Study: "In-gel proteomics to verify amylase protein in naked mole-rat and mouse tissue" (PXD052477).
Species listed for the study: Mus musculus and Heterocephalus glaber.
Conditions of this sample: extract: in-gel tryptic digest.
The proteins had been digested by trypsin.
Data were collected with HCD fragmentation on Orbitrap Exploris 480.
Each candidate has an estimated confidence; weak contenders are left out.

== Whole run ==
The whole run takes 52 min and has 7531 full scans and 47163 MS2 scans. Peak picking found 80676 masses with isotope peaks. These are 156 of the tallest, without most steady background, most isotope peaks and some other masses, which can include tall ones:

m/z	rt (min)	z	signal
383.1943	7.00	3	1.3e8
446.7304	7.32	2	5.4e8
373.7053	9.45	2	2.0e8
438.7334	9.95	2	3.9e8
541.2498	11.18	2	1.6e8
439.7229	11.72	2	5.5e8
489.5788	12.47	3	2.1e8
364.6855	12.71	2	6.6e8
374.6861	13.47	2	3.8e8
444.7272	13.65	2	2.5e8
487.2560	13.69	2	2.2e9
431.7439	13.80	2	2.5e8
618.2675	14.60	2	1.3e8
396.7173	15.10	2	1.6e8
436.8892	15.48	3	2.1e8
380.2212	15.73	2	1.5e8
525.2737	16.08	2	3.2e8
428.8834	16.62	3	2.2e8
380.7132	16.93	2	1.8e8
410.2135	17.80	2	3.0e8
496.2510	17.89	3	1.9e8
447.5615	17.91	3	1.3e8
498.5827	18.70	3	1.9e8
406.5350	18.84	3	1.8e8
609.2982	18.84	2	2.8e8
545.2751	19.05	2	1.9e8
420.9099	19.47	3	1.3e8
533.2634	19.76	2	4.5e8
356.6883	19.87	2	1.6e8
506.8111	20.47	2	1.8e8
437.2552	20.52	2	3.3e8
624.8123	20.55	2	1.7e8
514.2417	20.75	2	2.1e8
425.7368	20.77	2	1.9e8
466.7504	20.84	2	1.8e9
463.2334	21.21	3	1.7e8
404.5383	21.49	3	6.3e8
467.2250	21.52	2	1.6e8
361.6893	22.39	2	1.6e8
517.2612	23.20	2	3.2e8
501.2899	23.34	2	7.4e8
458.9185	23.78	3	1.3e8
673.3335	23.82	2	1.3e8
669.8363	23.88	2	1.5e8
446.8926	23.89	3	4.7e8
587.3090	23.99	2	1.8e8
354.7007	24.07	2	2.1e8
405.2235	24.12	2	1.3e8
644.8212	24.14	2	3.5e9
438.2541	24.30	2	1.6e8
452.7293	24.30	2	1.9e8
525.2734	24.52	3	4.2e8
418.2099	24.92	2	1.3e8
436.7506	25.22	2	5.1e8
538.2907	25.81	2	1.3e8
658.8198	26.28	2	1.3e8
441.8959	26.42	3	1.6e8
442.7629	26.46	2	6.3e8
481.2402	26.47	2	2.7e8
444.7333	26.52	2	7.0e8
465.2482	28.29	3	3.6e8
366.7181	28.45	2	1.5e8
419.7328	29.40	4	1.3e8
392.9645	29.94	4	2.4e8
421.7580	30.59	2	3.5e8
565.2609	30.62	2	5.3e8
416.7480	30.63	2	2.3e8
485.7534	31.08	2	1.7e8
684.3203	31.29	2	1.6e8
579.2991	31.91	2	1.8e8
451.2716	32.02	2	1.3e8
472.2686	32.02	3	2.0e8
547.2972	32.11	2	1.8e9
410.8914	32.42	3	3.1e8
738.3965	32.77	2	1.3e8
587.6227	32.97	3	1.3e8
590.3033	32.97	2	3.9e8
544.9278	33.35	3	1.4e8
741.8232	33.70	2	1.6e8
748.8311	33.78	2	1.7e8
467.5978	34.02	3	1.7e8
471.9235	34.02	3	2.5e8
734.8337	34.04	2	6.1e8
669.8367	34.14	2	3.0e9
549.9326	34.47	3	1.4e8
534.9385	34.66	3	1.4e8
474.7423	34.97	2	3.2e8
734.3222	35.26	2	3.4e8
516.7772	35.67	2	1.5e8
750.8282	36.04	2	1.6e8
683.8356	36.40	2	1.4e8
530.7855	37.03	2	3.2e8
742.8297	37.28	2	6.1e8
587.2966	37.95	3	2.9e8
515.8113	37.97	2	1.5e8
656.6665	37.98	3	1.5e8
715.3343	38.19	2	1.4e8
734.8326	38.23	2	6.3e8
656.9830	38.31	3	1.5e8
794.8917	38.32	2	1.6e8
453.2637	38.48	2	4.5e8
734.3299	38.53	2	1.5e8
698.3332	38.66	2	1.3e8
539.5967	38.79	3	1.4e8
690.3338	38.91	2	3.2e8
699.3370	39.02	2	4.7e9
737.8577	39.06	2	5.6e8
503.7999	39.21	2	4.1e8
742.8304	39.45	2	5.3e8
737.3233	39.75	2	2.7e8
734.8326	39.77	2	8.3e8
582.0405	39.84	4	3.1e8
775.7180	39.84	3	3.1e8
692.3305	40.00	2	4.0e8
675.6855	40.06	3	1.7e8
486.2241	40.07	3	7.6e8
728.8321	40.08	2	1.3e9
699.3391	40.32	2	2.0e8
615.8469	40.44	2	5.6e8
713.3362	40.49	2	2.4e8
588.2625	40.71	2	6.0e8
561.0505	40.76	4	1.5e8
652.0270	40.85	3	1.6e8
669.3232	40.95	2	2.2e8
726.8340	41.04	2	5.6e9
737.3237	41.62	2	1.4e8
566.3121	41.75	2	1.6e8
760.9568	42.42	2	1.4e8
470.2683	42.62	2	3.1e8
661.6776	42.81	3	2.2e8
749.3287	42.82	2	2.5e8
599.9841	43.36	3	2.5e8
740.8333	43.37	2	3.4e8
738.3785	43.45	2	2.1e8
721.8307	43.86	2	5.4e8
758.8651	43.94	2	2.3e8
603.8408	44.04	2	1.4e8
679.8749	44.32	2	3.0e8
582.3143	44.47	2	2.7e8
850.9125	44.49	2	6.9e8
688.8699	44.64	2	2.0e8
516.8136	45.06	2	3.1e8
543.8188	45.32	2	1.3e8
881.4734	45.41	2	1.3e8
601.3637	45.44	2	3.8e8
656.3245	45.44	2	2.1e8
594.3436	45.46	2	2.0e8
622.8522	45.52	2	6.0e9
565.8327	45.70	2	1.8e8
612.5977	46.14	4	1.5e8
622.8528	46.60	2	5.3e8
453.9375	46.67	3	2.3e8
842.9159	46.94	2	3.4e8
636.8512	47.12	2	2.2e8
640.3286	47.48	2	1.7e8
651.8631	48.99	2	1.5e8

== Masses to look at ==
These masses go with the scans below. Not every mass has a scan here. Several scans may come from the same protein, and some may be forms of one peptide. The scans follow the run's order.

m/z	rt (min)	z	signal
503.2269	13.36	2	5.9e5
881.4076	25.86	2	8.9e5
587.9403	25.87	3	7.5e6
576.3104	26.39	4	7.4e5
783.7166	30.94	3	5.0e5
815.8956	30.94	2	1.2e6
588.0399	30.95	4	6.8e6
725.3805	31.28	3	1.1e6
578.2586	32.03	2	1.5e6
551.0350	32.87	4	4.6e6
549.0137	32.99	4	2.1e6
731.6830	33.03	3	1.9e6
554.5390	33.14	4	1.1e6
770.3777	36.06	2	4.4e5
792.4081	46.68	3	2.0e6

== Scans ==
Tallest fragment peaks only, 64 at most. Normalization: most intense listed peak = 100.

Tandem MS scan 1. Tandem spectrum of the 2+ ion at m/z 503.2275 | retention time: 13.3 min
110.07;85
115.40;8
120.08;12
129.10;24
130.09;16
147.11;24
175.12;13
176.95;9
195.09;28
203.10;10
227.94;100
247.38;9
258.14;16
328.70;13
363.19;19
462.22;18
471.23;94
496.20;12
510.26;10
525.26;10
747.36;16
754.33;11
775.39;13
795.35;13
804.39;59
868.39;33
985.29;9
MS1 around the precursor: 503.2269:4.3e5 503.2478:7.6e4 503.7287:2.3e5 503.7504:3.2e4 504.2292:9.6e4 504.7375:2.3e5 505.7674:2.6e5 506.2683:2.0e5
Fragment annotation:
- parent-CH4SO 2+, 471.23
- imm H, 110.07
- y8-CH4SO, 804.39
- y8, 868.39
- b2, 195.09
- y1-H2O, 129.10
- y1, 147.11
- y3, 363.19
- y2-H2O, 258.14
- y1-NH3, 130.09
- b8-CH4SO, 795.35
- b5, 496.20
- imm F, 120.08
- y4, 510.26
Suggested sequence: HGGPM(ox)FSEK (prob. 0.99)

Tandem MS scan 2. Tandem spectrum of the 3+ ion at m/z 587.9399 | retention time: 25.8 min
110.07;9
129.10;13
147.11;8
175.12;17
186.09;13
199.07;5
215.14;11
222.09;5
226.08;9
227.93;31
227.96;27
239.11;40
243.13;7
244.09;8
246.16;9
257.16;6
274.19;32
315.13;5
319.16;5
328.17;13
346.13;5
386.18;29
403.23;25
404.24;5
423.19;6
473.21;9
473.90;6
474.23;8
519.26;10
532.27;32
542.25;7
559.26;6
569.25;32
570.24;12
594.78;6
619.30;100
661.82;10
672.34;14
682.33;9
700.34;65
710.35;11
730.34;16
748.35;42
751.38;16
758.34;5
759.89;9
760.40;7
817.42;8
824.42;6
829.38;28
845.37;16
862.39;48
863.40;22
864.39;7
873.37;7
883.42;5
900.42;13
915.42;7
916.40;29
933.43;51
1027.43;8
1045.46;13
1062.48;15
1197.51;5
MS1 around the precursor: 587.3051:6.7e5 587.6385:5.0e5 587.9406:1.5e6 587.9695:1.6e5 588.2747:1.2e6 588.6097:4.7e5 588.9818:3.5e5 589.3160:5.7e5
Fragment annotation:
- y5, 619.30
- b6, 700.34
- y8, 933.43
- y7, 862.39
- y6, 748.35
- b2, 239.11
- b5-H2O, 569.25
- y4, 532.27
- y2, 274.19
- b3, 386.18
- y8-NH3, 916.40
- b7, 829.38
- y3, 403.23
- y1, 175.12
- y6-H2O, 730.34
- y7-NH3, 845.37
- y9, 1062.48
- a6, 672.34
- b8, 900.42
- y9-NH3, 1045.46
- int(AN), 186.09
- b5-NH3, 570.24
- int(IE-CO), 215.14
- b4, 473.21
- imm H, 110.07
- int(NE-H2O), 226.08
- b6-H2O, 682.33
- int(NE), 244.09
- int(IE), 243.13
- y8-H2O, 915.42
- y7-NH3 2+, 423.19
- y2-NH3, 257.16
- int(EAN), 315.13
- int(ESE), 346.13
Suggested sequence: THFSNIEANESEEVR (prob. 0.99)

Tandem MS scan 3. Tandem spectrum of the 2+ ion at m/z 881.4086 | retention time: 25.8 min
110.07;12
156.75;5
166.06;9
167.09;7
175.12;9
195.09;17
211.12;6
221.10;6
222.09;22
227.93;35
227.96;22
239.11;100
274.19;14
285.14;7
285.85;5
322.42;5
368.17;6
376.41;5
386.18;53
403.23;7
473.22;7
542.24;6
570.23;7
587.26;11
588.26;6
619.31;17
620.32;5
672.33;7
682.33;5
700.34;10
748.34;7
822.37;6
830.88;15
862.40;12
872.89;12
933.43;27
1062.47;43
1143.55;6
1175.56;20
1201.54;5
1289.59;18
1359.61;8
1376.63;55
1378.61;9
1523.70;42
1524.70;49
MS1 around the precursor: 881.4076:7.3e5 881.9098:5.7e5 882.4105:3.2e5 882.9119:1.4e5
Same neutral mass as scan 2, in a different charge state and at about the same time. Recurring here: scan 2's y1, y2, y3, y5, y6, y7, y8 and y9.
Fragment annotation:
- b2, 239.11
- y12, 1376.63
- b3, 386.18
- y13 iso1, 1524.70
- y9, 1062.47
- y13, 1523.70
- y8, 933.43
- y10, 1175.56
- y11, 1289.59
- y5, 619.31
- y14 2+, 830.88
- y2, 274.19
- y7, 862.40
- imm H, 110.07
- parent-NH3 2+, 872.89
- b5, 587.26
- b6, 700.34
- y1, 175.12
- y12-NH3, 1359.61
- b5-NH3, 570.23
- b4, 473.22
- y3, 403.23
- int(HF), 285.14
- y6, 748.34
- y14-NH3 2+, 822.37
- a2, 211.12
- b2-H2O, 221.10
- b3-H2O, 368.17
- b6-H2O, 682.33
Suggested sequence: THFSNIEANESEEVR (prob. 0.99)

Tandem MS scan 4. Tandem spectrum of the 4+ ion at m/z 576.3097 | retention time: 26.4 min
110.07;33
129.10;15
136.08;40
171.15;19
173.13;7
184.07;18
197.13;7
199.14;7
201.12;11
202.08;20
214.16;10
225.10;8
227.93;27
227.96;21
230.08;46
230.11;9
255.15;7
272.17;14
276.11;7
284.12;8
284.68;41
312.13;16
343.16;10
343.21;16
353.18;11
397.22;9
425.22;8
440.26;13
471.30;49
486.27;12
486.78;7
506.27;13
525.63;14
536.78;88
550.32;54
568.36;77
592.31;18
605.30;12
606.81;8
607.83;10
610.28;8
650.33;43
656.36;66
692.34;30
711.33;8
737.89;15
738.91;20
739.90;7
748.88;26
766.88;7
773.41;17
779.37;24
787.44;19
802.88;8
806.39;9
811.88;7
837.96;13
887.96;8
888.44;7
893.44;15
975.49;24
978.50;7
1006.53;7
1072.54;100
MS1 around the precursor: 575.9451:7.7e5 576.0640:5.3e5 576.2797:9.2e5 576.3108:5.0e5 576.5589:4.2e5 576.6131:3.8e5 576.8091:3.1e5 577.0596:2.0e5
Fragment annotation:
- y12 2+, 656.36
- y10 2+, 550.32
- imm Y, 136.08
- a2, 171.15
- y16 3+, 592.31
- y14 2+, 773.41
- y1-H2O, 129.10
- y13 2+, 737.89
- y11 2+, 607.83
- y16 2+, 887.96
- b2, 199.14
Suggested sequence: VVTVQ(deam)TQAYPDQRPGTSGLRK (prob. 0.75); or VVTVQTQ(deam)AYPDQRPGTSGLRK (prob. 0.15); or anything else (prob. 0.10)

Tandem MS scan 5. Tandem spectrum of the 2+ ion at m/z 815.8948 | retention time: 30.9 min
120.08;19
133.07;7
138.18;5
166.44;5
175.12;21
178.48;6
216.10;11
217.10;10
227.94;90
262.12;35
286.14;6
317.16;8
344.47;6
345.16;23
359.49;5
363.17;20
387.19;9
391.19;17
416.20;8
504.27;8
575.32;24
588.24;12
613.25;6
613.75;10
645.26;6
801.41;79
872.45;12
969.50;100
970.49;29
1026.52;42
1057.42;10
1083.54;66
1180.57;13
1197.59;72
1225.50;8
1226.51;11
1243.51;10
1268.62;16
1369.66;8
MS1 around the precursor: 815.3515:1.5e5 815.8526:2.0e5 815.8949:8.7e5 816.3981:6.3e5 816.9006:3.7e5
Fragment annotation:
- y9, 969.50
- y7, 801.41
- y12, 1197.59
- y11, 1083.54
- y10, 1026.52
- b2, 262.12
- y5, 575.32
- b3-H2O, 345.16
- y1, 175.12
- b3, 363.17
- imm F, 120.08
- y3, 391.19
- y13, 1268.62
- y12-NH3, 1180.57
- y8, 872.45
- b6-NH3, 588.24
- int(NT), 216.10
- y14, 1369.66
- y4, 504.27
- b4-H2O, 416.20
- b7-NH3, 645.26
Suggested sequence: FNTANGGPAPEAITDR (prob. 0.99)

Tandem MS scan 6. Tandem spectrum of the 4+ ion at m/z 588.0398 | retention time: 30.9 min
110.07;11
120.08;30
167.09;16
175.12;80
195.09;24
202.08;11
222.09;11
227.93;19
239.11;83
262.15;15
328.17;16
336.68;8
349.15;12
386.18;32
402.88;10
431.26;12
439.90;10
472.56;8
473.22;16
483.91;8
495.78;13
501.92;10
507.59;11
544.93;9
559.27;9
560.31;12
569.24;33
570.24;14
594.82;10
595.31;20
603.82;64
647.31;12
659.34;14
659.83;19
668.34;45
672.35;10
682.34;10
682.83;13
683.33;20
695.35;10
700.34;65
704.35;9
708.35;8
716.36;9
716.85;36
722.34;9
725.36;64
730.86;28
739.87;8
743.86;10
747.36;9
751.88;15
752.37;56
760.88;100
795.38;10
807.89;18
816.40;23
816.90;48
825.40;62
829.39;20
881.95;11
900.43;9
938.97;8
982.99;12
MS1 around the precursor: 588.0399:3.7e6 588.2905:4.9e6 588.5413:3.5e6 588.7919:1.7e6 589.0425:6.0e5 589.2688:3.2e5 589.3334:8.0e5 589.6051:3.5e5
Against scan 3, this peptide measures about 587.33 Da heavier. Recurring here: scan 3's b2, b3, b4, b6 and y1.
Fragment annotation:
- y12 2+, 760.88
- b2, 239.11
- y1, 175.12
- b6, 700.34
- y9 2+, 603.82
- y11 2+, 725.36
- y13 2+, 825.40
- y12-NH3 2+, 752.37
- y13-NH3 2+, 816.90
- y10 2+, 668.34
- y11-NH3 2+, 716.85
- b5-H2O, 569.24
- b3, 386.18
- imm F, 120.08
- y13-H2O 2+, 816.40
- b7, 829.39
- y9-NH3 2+, 595.31
- y10-NH3 2+, 659.83
- b4, 473.22
- y12-H2O 2+, 751.88
- y10-H2O 2+, 659.34
- y7 2+, 495.78
- y6 2+, 431.26
- y8 2+, 560.31
- int(FSN), 349.15
- int(SN), 202.08
- y14 2+, 881.95
- y12 3+, 507.59
- imm H, 110.07
- a6, 672.35
- y9-H2O 2+, 594.82
- b6-H2O, 682.34
- y9 3+, 402.88
- b8, 900.43
- y11-H2O 2+, 716.36
- y17 3+, 704.35
- y11 3+, 483.91
- y15 2+, 938.97
Suggested sequence: THFSNIEANESEEVRQFRR (prob. 0.99)

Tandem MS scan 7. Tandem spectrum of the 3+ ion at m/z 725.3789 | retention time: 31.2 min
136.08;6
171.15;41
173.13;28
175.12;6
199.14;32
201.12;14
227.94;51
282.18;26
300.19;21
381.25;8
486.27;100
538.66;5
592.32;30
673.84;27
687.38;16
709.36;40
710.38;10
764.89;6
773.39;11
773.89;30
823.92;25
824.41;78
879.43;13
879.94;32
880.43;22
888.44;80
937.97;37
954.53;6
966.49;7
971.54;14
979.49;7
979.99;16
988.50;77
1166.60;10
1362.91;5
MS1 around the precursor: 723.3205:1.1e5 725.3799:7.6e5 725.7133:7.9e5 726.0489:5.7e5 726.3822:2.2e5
Fragment annotation:
- y9 2+, 486.27
- y16 2+, 888.44
- y15 2+, 824.41
- y18 2+, 988.50
- a2, 171.15
- y13 2+, 709.36
- y17 2+, 937.97
- b2, 199.14
- y11 2+, 592.32
- y14 2+, 773.89
- int(VT-CO), 173.13
- y12 2+, 673.84
- b3-H2O, 282.18
- b3, 300.19
- y7, 687.38
- y18-H2O 2+ iso1, 979.99
- int(VT), 201.12
- y9, 971.54
- y16-H2O 2+, 879.43
- y11-NH3, 1166.60
- b4-H2O, 381.25
- y18-H2O 2+, 979.49
- imm Y, 136.08
- y14-H2O 2+, 764.89
- y1, 175.12
Suggested sequence: VVTVQTQ(deam)AYPDQRPGTSGLR (prob. 0.70); or VVTVQ(deam)TQAYPDQRPGTSGLR (prob. 0.25)

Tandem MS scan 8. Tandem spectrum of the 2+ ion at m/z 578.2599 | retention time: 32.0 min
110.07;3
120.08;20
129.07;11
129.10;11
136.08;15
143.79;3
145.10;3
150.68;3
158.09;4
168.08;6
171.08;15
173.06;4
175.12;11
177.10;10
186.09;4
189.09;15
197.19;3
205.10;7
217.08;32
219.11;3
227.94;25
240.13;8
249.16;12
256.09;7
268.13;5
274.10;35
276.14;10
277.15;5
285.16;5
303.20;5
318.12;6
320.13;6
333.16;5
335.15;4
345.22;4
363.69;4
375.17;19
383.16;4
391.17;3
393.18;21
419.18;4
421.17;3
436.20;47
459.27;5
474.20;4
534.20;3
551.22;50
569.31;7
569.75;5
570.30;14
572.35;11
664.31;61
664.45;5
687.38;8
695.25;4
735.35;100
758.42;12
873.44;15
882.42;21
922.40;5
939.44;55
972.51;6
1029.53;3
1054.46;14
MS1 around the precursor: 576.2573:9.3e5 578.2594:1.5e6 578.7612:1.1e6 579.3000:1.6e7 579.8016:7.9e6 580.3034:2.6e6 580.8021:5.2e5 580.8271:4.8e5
Fragment annotation:
- y6, 735.35
- y5, 664.31
- y8, 939.44
- y4, 551.22
- y3, 436.20
- b3, 274.10
- b2, 217.08
- y7, 882.42
- imm F, 120.08
- a2, 189.09
- y9, 1054.46
- y1, 175.12
- int(GFA), 276.14
- int(GF-CO), 177.10
- b3-H2O, 256.09
- int(GF), 205.10
- y2-NH3, 318.12
- int(DGF), 320.13
- parent-NH3 2+, 569.75
- y1-NH3, 158.09
- int(DG), 173.06
- b5-H2O, 474.20
- y2, 335.15
- int(FA), 219.11
- y4-NH3, 534.20
Suggested sequence: TDGFALDTC(cam)R (prob. 0.99)

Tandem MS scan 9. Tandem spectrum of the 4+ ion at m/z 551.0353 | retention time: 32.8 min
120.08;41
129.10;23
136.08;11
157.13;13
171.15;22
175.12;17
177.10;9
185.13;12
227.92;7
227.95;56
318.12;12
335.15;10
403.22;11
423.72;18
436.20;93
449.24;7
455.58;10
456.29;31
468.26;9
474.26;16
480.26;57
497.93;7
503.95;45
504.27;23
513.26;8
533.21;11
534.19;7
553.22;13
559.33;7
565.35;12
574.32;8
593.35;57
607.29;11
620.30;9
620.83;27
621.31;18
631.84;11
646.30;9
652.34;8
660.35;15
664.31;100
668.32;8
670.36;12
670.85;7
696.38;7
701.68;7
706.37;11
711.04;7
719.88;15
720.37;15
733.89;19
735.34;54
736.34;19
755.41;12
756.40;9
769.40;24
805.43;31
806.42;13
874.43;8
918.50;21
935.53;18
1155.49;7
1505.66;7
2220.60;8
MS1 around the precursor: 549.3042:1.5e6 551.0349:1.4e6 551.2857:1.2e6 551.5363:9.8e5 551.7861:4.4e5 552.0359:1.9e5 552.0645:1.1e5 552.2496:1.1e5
Against scan 8, this peptide measures about 1045.61 Da heavier. Shared peaks include that scan's y1, y2, y3, y5 and y6.
Fragment annotation:
- y5, 664.31
- y3, 436.20
- b5, 593.35
- y6, 735.34
- imm F, 120.08
- b7, 805.43
- b4, 456.29
- b14 2+, 769.40
- a2, 171.15
- b13 2+, 733.89
- y1, 175.12
- b12 2+, 660.35
- int(AL-CO), 157.13
- int(AL), 185.13
- y2-NH3, 318.12
- b11 2+, 631.84
- b7 2+, 403.22
- y4-H2O, 533.21
- y2, 335.15
- y5-H2O, 646.30
- b10 2+, 574.32
- y17 3+, 668.32
- y4-NH3, 534.19
- y10, 1155.49
Suggested sequence: VVTRHPDLKTDGFALDTC(cam)R (prob. 0.99)

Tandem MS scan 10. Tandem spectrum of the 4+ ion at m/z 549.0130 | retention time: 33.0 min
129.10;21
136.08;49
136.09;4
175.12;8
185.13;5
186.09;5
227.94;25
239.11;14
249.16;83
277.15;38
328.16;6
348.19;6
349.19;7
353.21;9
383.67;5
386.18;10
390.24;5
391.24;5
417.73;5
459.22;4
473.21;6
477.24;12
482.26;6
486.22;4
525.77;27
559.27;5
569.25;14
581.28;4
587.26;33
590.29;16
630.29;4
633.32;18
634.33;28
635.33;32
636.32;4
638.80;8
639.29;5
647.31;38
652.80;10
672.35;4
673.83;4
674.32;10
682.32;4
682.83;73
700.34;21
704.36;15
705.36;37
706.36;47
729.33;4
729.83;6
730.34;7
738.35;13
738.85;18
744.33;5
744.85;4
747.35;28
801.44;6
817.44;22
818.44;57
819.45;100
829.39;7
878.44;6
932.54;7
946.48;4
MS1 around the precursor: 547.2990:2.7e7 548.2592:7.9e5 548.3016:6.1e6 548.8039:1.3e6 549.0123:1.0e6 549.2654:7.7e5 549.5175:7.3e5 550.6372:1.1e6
Against scan 6, the neutral mass is about 156.11 Da lighter. The peaks in common include that scan's b2, b3, b4, b6, b7 and y1. Moved by the same mass, divided by the ion's charge: scan 6's y6 2+ to 353.21 (y5 2+ here), y7 2+ to 417.73 (y6 2+ here), y8 2+ to 482.26 (y7 2+ here), y9 2+ to 525.77 (y8 2+ here), y10 2+ to 590.29 (y9 2+ here).
Fragment annotation:
- y11 2+, 682.83
- y10 2+, 647.31
- b5, 587.26
- y12 2+, 747.35
- y8 2+, 525.77
- b6, 700.34
- y12-H2O 2+ iso1, 738.85
- y9 2+, 590.29
- b2, 239.11
- b5-H2O, 569.25
- y12-H2O 2+, 738.35
- b3, 386.18
- y11-NH3 2+, 674.32
- y5 2+, 353.21
- y10-NH3 2+, 638.80
- y1, 175.12
- b7, 829.39
- y7 2+, 482.26
- b4, 473.21
- a5, 559.27
- y6 2+, 417.73
- a6, 672.35
- y7-NH3, 946.48
- y11-H2O 2+, 673.83
Suggested sequence: THFSNIEANESEEVRQFR (prob. 0.99)

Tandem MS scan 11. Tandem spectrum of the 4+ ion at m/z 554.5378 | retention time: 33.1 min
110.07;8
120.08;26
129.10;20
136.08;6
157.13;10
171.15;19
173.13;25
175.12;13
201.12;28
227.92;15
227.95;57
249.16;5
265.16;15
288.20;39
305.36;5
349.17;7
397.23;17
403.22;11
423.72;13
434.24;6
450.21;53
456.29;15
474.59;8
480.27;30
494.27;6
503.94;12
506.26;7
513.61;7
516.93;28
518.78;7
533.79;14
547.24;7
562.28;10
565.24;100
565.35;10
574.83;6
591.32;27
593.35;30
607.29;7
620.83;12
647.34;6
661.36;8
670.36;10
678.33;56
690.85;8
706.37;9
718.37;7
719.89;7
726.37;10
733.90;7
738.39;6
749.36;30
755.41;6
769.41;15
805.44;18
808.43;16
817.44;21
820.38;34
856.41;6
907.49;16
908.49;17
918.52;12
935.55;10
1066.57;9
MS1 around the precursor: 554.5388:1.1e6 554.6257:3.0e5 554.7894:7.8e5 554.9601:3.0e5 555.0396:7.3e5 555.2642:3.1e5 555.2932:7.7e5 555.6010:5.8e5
Relative to scan 9, the neutral mass is about 14.01 Da heavier. The peaks in common include scan 9's b4, b5, b7, b7 2+, b13 2+, b14 2+ and y1. Moved by the same mass: that scan's y2 to 349.17, y3 to 450.21, y5 to 678.33, y6 to 749.36.
Fragment annotation:
- y4, 565.24
- y5, 678.33
- y3, 450.21
- b5, 593.35
- y6, 749.36
- int(VT), 201.12
- imm F, 120.08
- int(VT-CO), 173.13
- b15-NH3 2+, 817.44
- a2, 171.15
- b7, 805.44
- b14 2+, 769.41
- b4, 456.29
- y1, 175.12
- b8, 918.52
- b7 2+, 403.22
- imm H, 110.07
- y4-H2O, 547.24
- b13 2+, 733.90
- y2, 349.17
Suggested sequence: VVTRHPDLKTDGFALDTC(pam)R (prob. 0.90)

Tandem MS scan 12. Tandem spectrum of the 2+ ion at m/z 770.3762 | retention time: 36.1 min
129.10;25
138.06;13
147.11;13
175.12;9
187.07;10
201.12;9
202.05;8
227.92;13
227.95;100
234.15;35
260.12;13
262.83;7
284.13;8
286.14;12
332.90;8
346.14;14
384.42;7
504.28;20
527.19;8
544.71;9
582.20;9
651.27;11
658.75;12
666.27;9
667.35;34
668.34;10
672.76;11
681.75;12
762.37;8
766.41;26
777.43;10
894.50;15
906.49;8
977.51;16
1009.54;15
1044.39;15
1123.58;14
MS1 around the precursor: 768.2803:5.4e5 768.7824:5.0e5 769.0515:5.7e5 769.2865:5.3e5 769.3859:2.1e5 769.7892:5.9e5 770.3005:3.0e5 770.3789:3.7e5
Fragment annotation:
- y5, 667.35
- y6, 766.41
- y4, 504.28
- y7, 894.50
- y8, 1009.54
- y9, 1123.58
- b3, 346.14
- y1, 175.12
Suggested sequence: (pyro)-QFSANDKVYTVER (prob. 0.99)

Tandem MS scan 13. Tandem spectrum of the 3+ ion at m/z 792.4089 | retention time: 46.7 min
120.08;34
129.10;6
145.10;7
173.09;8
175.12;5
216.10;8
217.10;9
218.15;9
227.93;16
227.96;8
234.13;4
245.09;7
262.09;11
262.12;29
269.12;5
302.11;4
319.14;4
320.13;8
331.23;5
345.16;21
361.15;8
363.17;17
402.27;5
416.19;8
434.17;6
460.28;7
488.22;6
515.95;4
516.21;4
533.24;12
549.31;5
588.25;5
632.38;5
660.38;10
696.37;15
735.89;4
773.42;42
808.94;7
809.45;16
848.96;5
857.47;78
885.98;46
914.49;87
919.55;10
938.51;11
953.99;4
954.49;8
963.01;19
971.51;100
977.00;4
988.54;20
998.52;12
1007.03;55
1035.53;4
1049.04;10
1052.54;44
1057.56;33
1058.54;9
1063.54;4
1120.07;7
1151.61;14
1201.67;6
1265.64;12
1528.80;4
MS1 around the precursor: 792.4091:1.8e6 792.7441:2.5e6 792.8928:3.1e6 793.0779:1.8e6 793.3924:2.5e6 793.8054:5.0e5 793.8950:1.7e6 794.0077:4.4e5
Relative to scan 5, this peptide measures about 744.43 Da heavier. Shared peaks include scan 5's b2, b3 and y1.
Fragment annotation:
- y18 2+, 971.51
- y17 2+, 914.49
- y15 2+, 857.47
- y19 2+, 1007.03
- y16 2+, 885.98
- y13 2+, 773.42
- imm F, 120.08
- y20 2+, 1057.56
- b2, 262.12
- b3-H2O, 345.16
- y18-NH3 2+, 963.01
- b3, 363.17
- y19-NH3 2+, 998.52
- y11 2+, 660.38
- y7, 919.55
- b4-H2O, 416.19
- int(NT), 216.10
- int(TA), 173.09
- b2-NH3, 245.09
- int(TA-CO), 145.10
- y7 2+, 460.28
- y14 2+, 808.94
- y1, 175.12
- b6-NH3, 588.25
- y15-NH3 2+, 848.96
- y13-NH3, 1528.80
- a2, 234.13
Suggested sequence: FNTANGGPAPEAITDRIFQISR (prob. 0.99)

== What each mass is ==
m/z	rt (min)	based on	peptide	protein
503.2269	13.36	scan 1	HGGPM(ox)FSEK	Rab43
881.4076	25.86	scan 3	THFSNIEANESEEVR	Calpain small subunit 1 (G5BK08)
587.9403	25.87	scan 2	THFSNIEANESEEVR	Calpain small subunit 1 (G5BK08)
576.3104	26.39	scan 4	VVTVQ(deam)TQAYPDQRPGTSGLRK (uncertain)	PGM1
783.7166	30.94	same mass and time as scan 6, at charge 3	THFSNIEANESEEVRQFRR	Calpain small subunit 1 (G5BK08)
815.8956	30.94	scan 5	FNTANGGPAPEAITDR	PGM1
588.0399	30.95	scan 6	THFSNIEANESEEVRQFRR	Calpain small subunit 1 (G5BK08)
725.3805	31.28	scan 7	VVTVQTQ(deam)AYPDQRPGTSGLR (site uncertain)	PGM1
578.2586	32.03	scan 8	TDGFALDTC(cam)R	Calpain small subunit 1 (G5BK08)
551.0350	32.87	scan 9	VVTRHPDLKTDGFALDTC(cam)R	Calpain small subunit 1 (G5BK08)
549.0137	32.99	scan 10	THFSNIEANESEEVRQFR	Calpain small subunit 1 (G5BK08)
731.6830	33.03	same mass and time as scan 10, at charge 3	THFSNIEANESEEVRQFR	Calpain small subunit 1 (G5BK08)
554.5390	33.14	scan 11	VVTRHPDLKTDGFALDTC(pam)R	Calpain small subunit 1 (G5BK08)
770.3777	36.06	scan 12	(pyro)-QFSANDKVYTVER	a variant or close relative of PGM1
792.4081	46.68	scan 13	FNTANGGPAPEAITDRIFQISR	PGM1

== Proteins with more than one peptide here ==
- Scans 2, 3, 6, 8, 9, 10 and 11: 5 peptides of Calpain small subunit 1 (GW7_08930, G5BK08, Heterocephalus glaber). These scans cover residues 91-109 and 133-151 of its 274 residues.
- Scans 4, 5, 7, 12 and 13: 5 peptides of Phosphoglucomutase-1 (PGM1, A0A0N8EUL9, Heterocephalus glaber) or of its close relatives.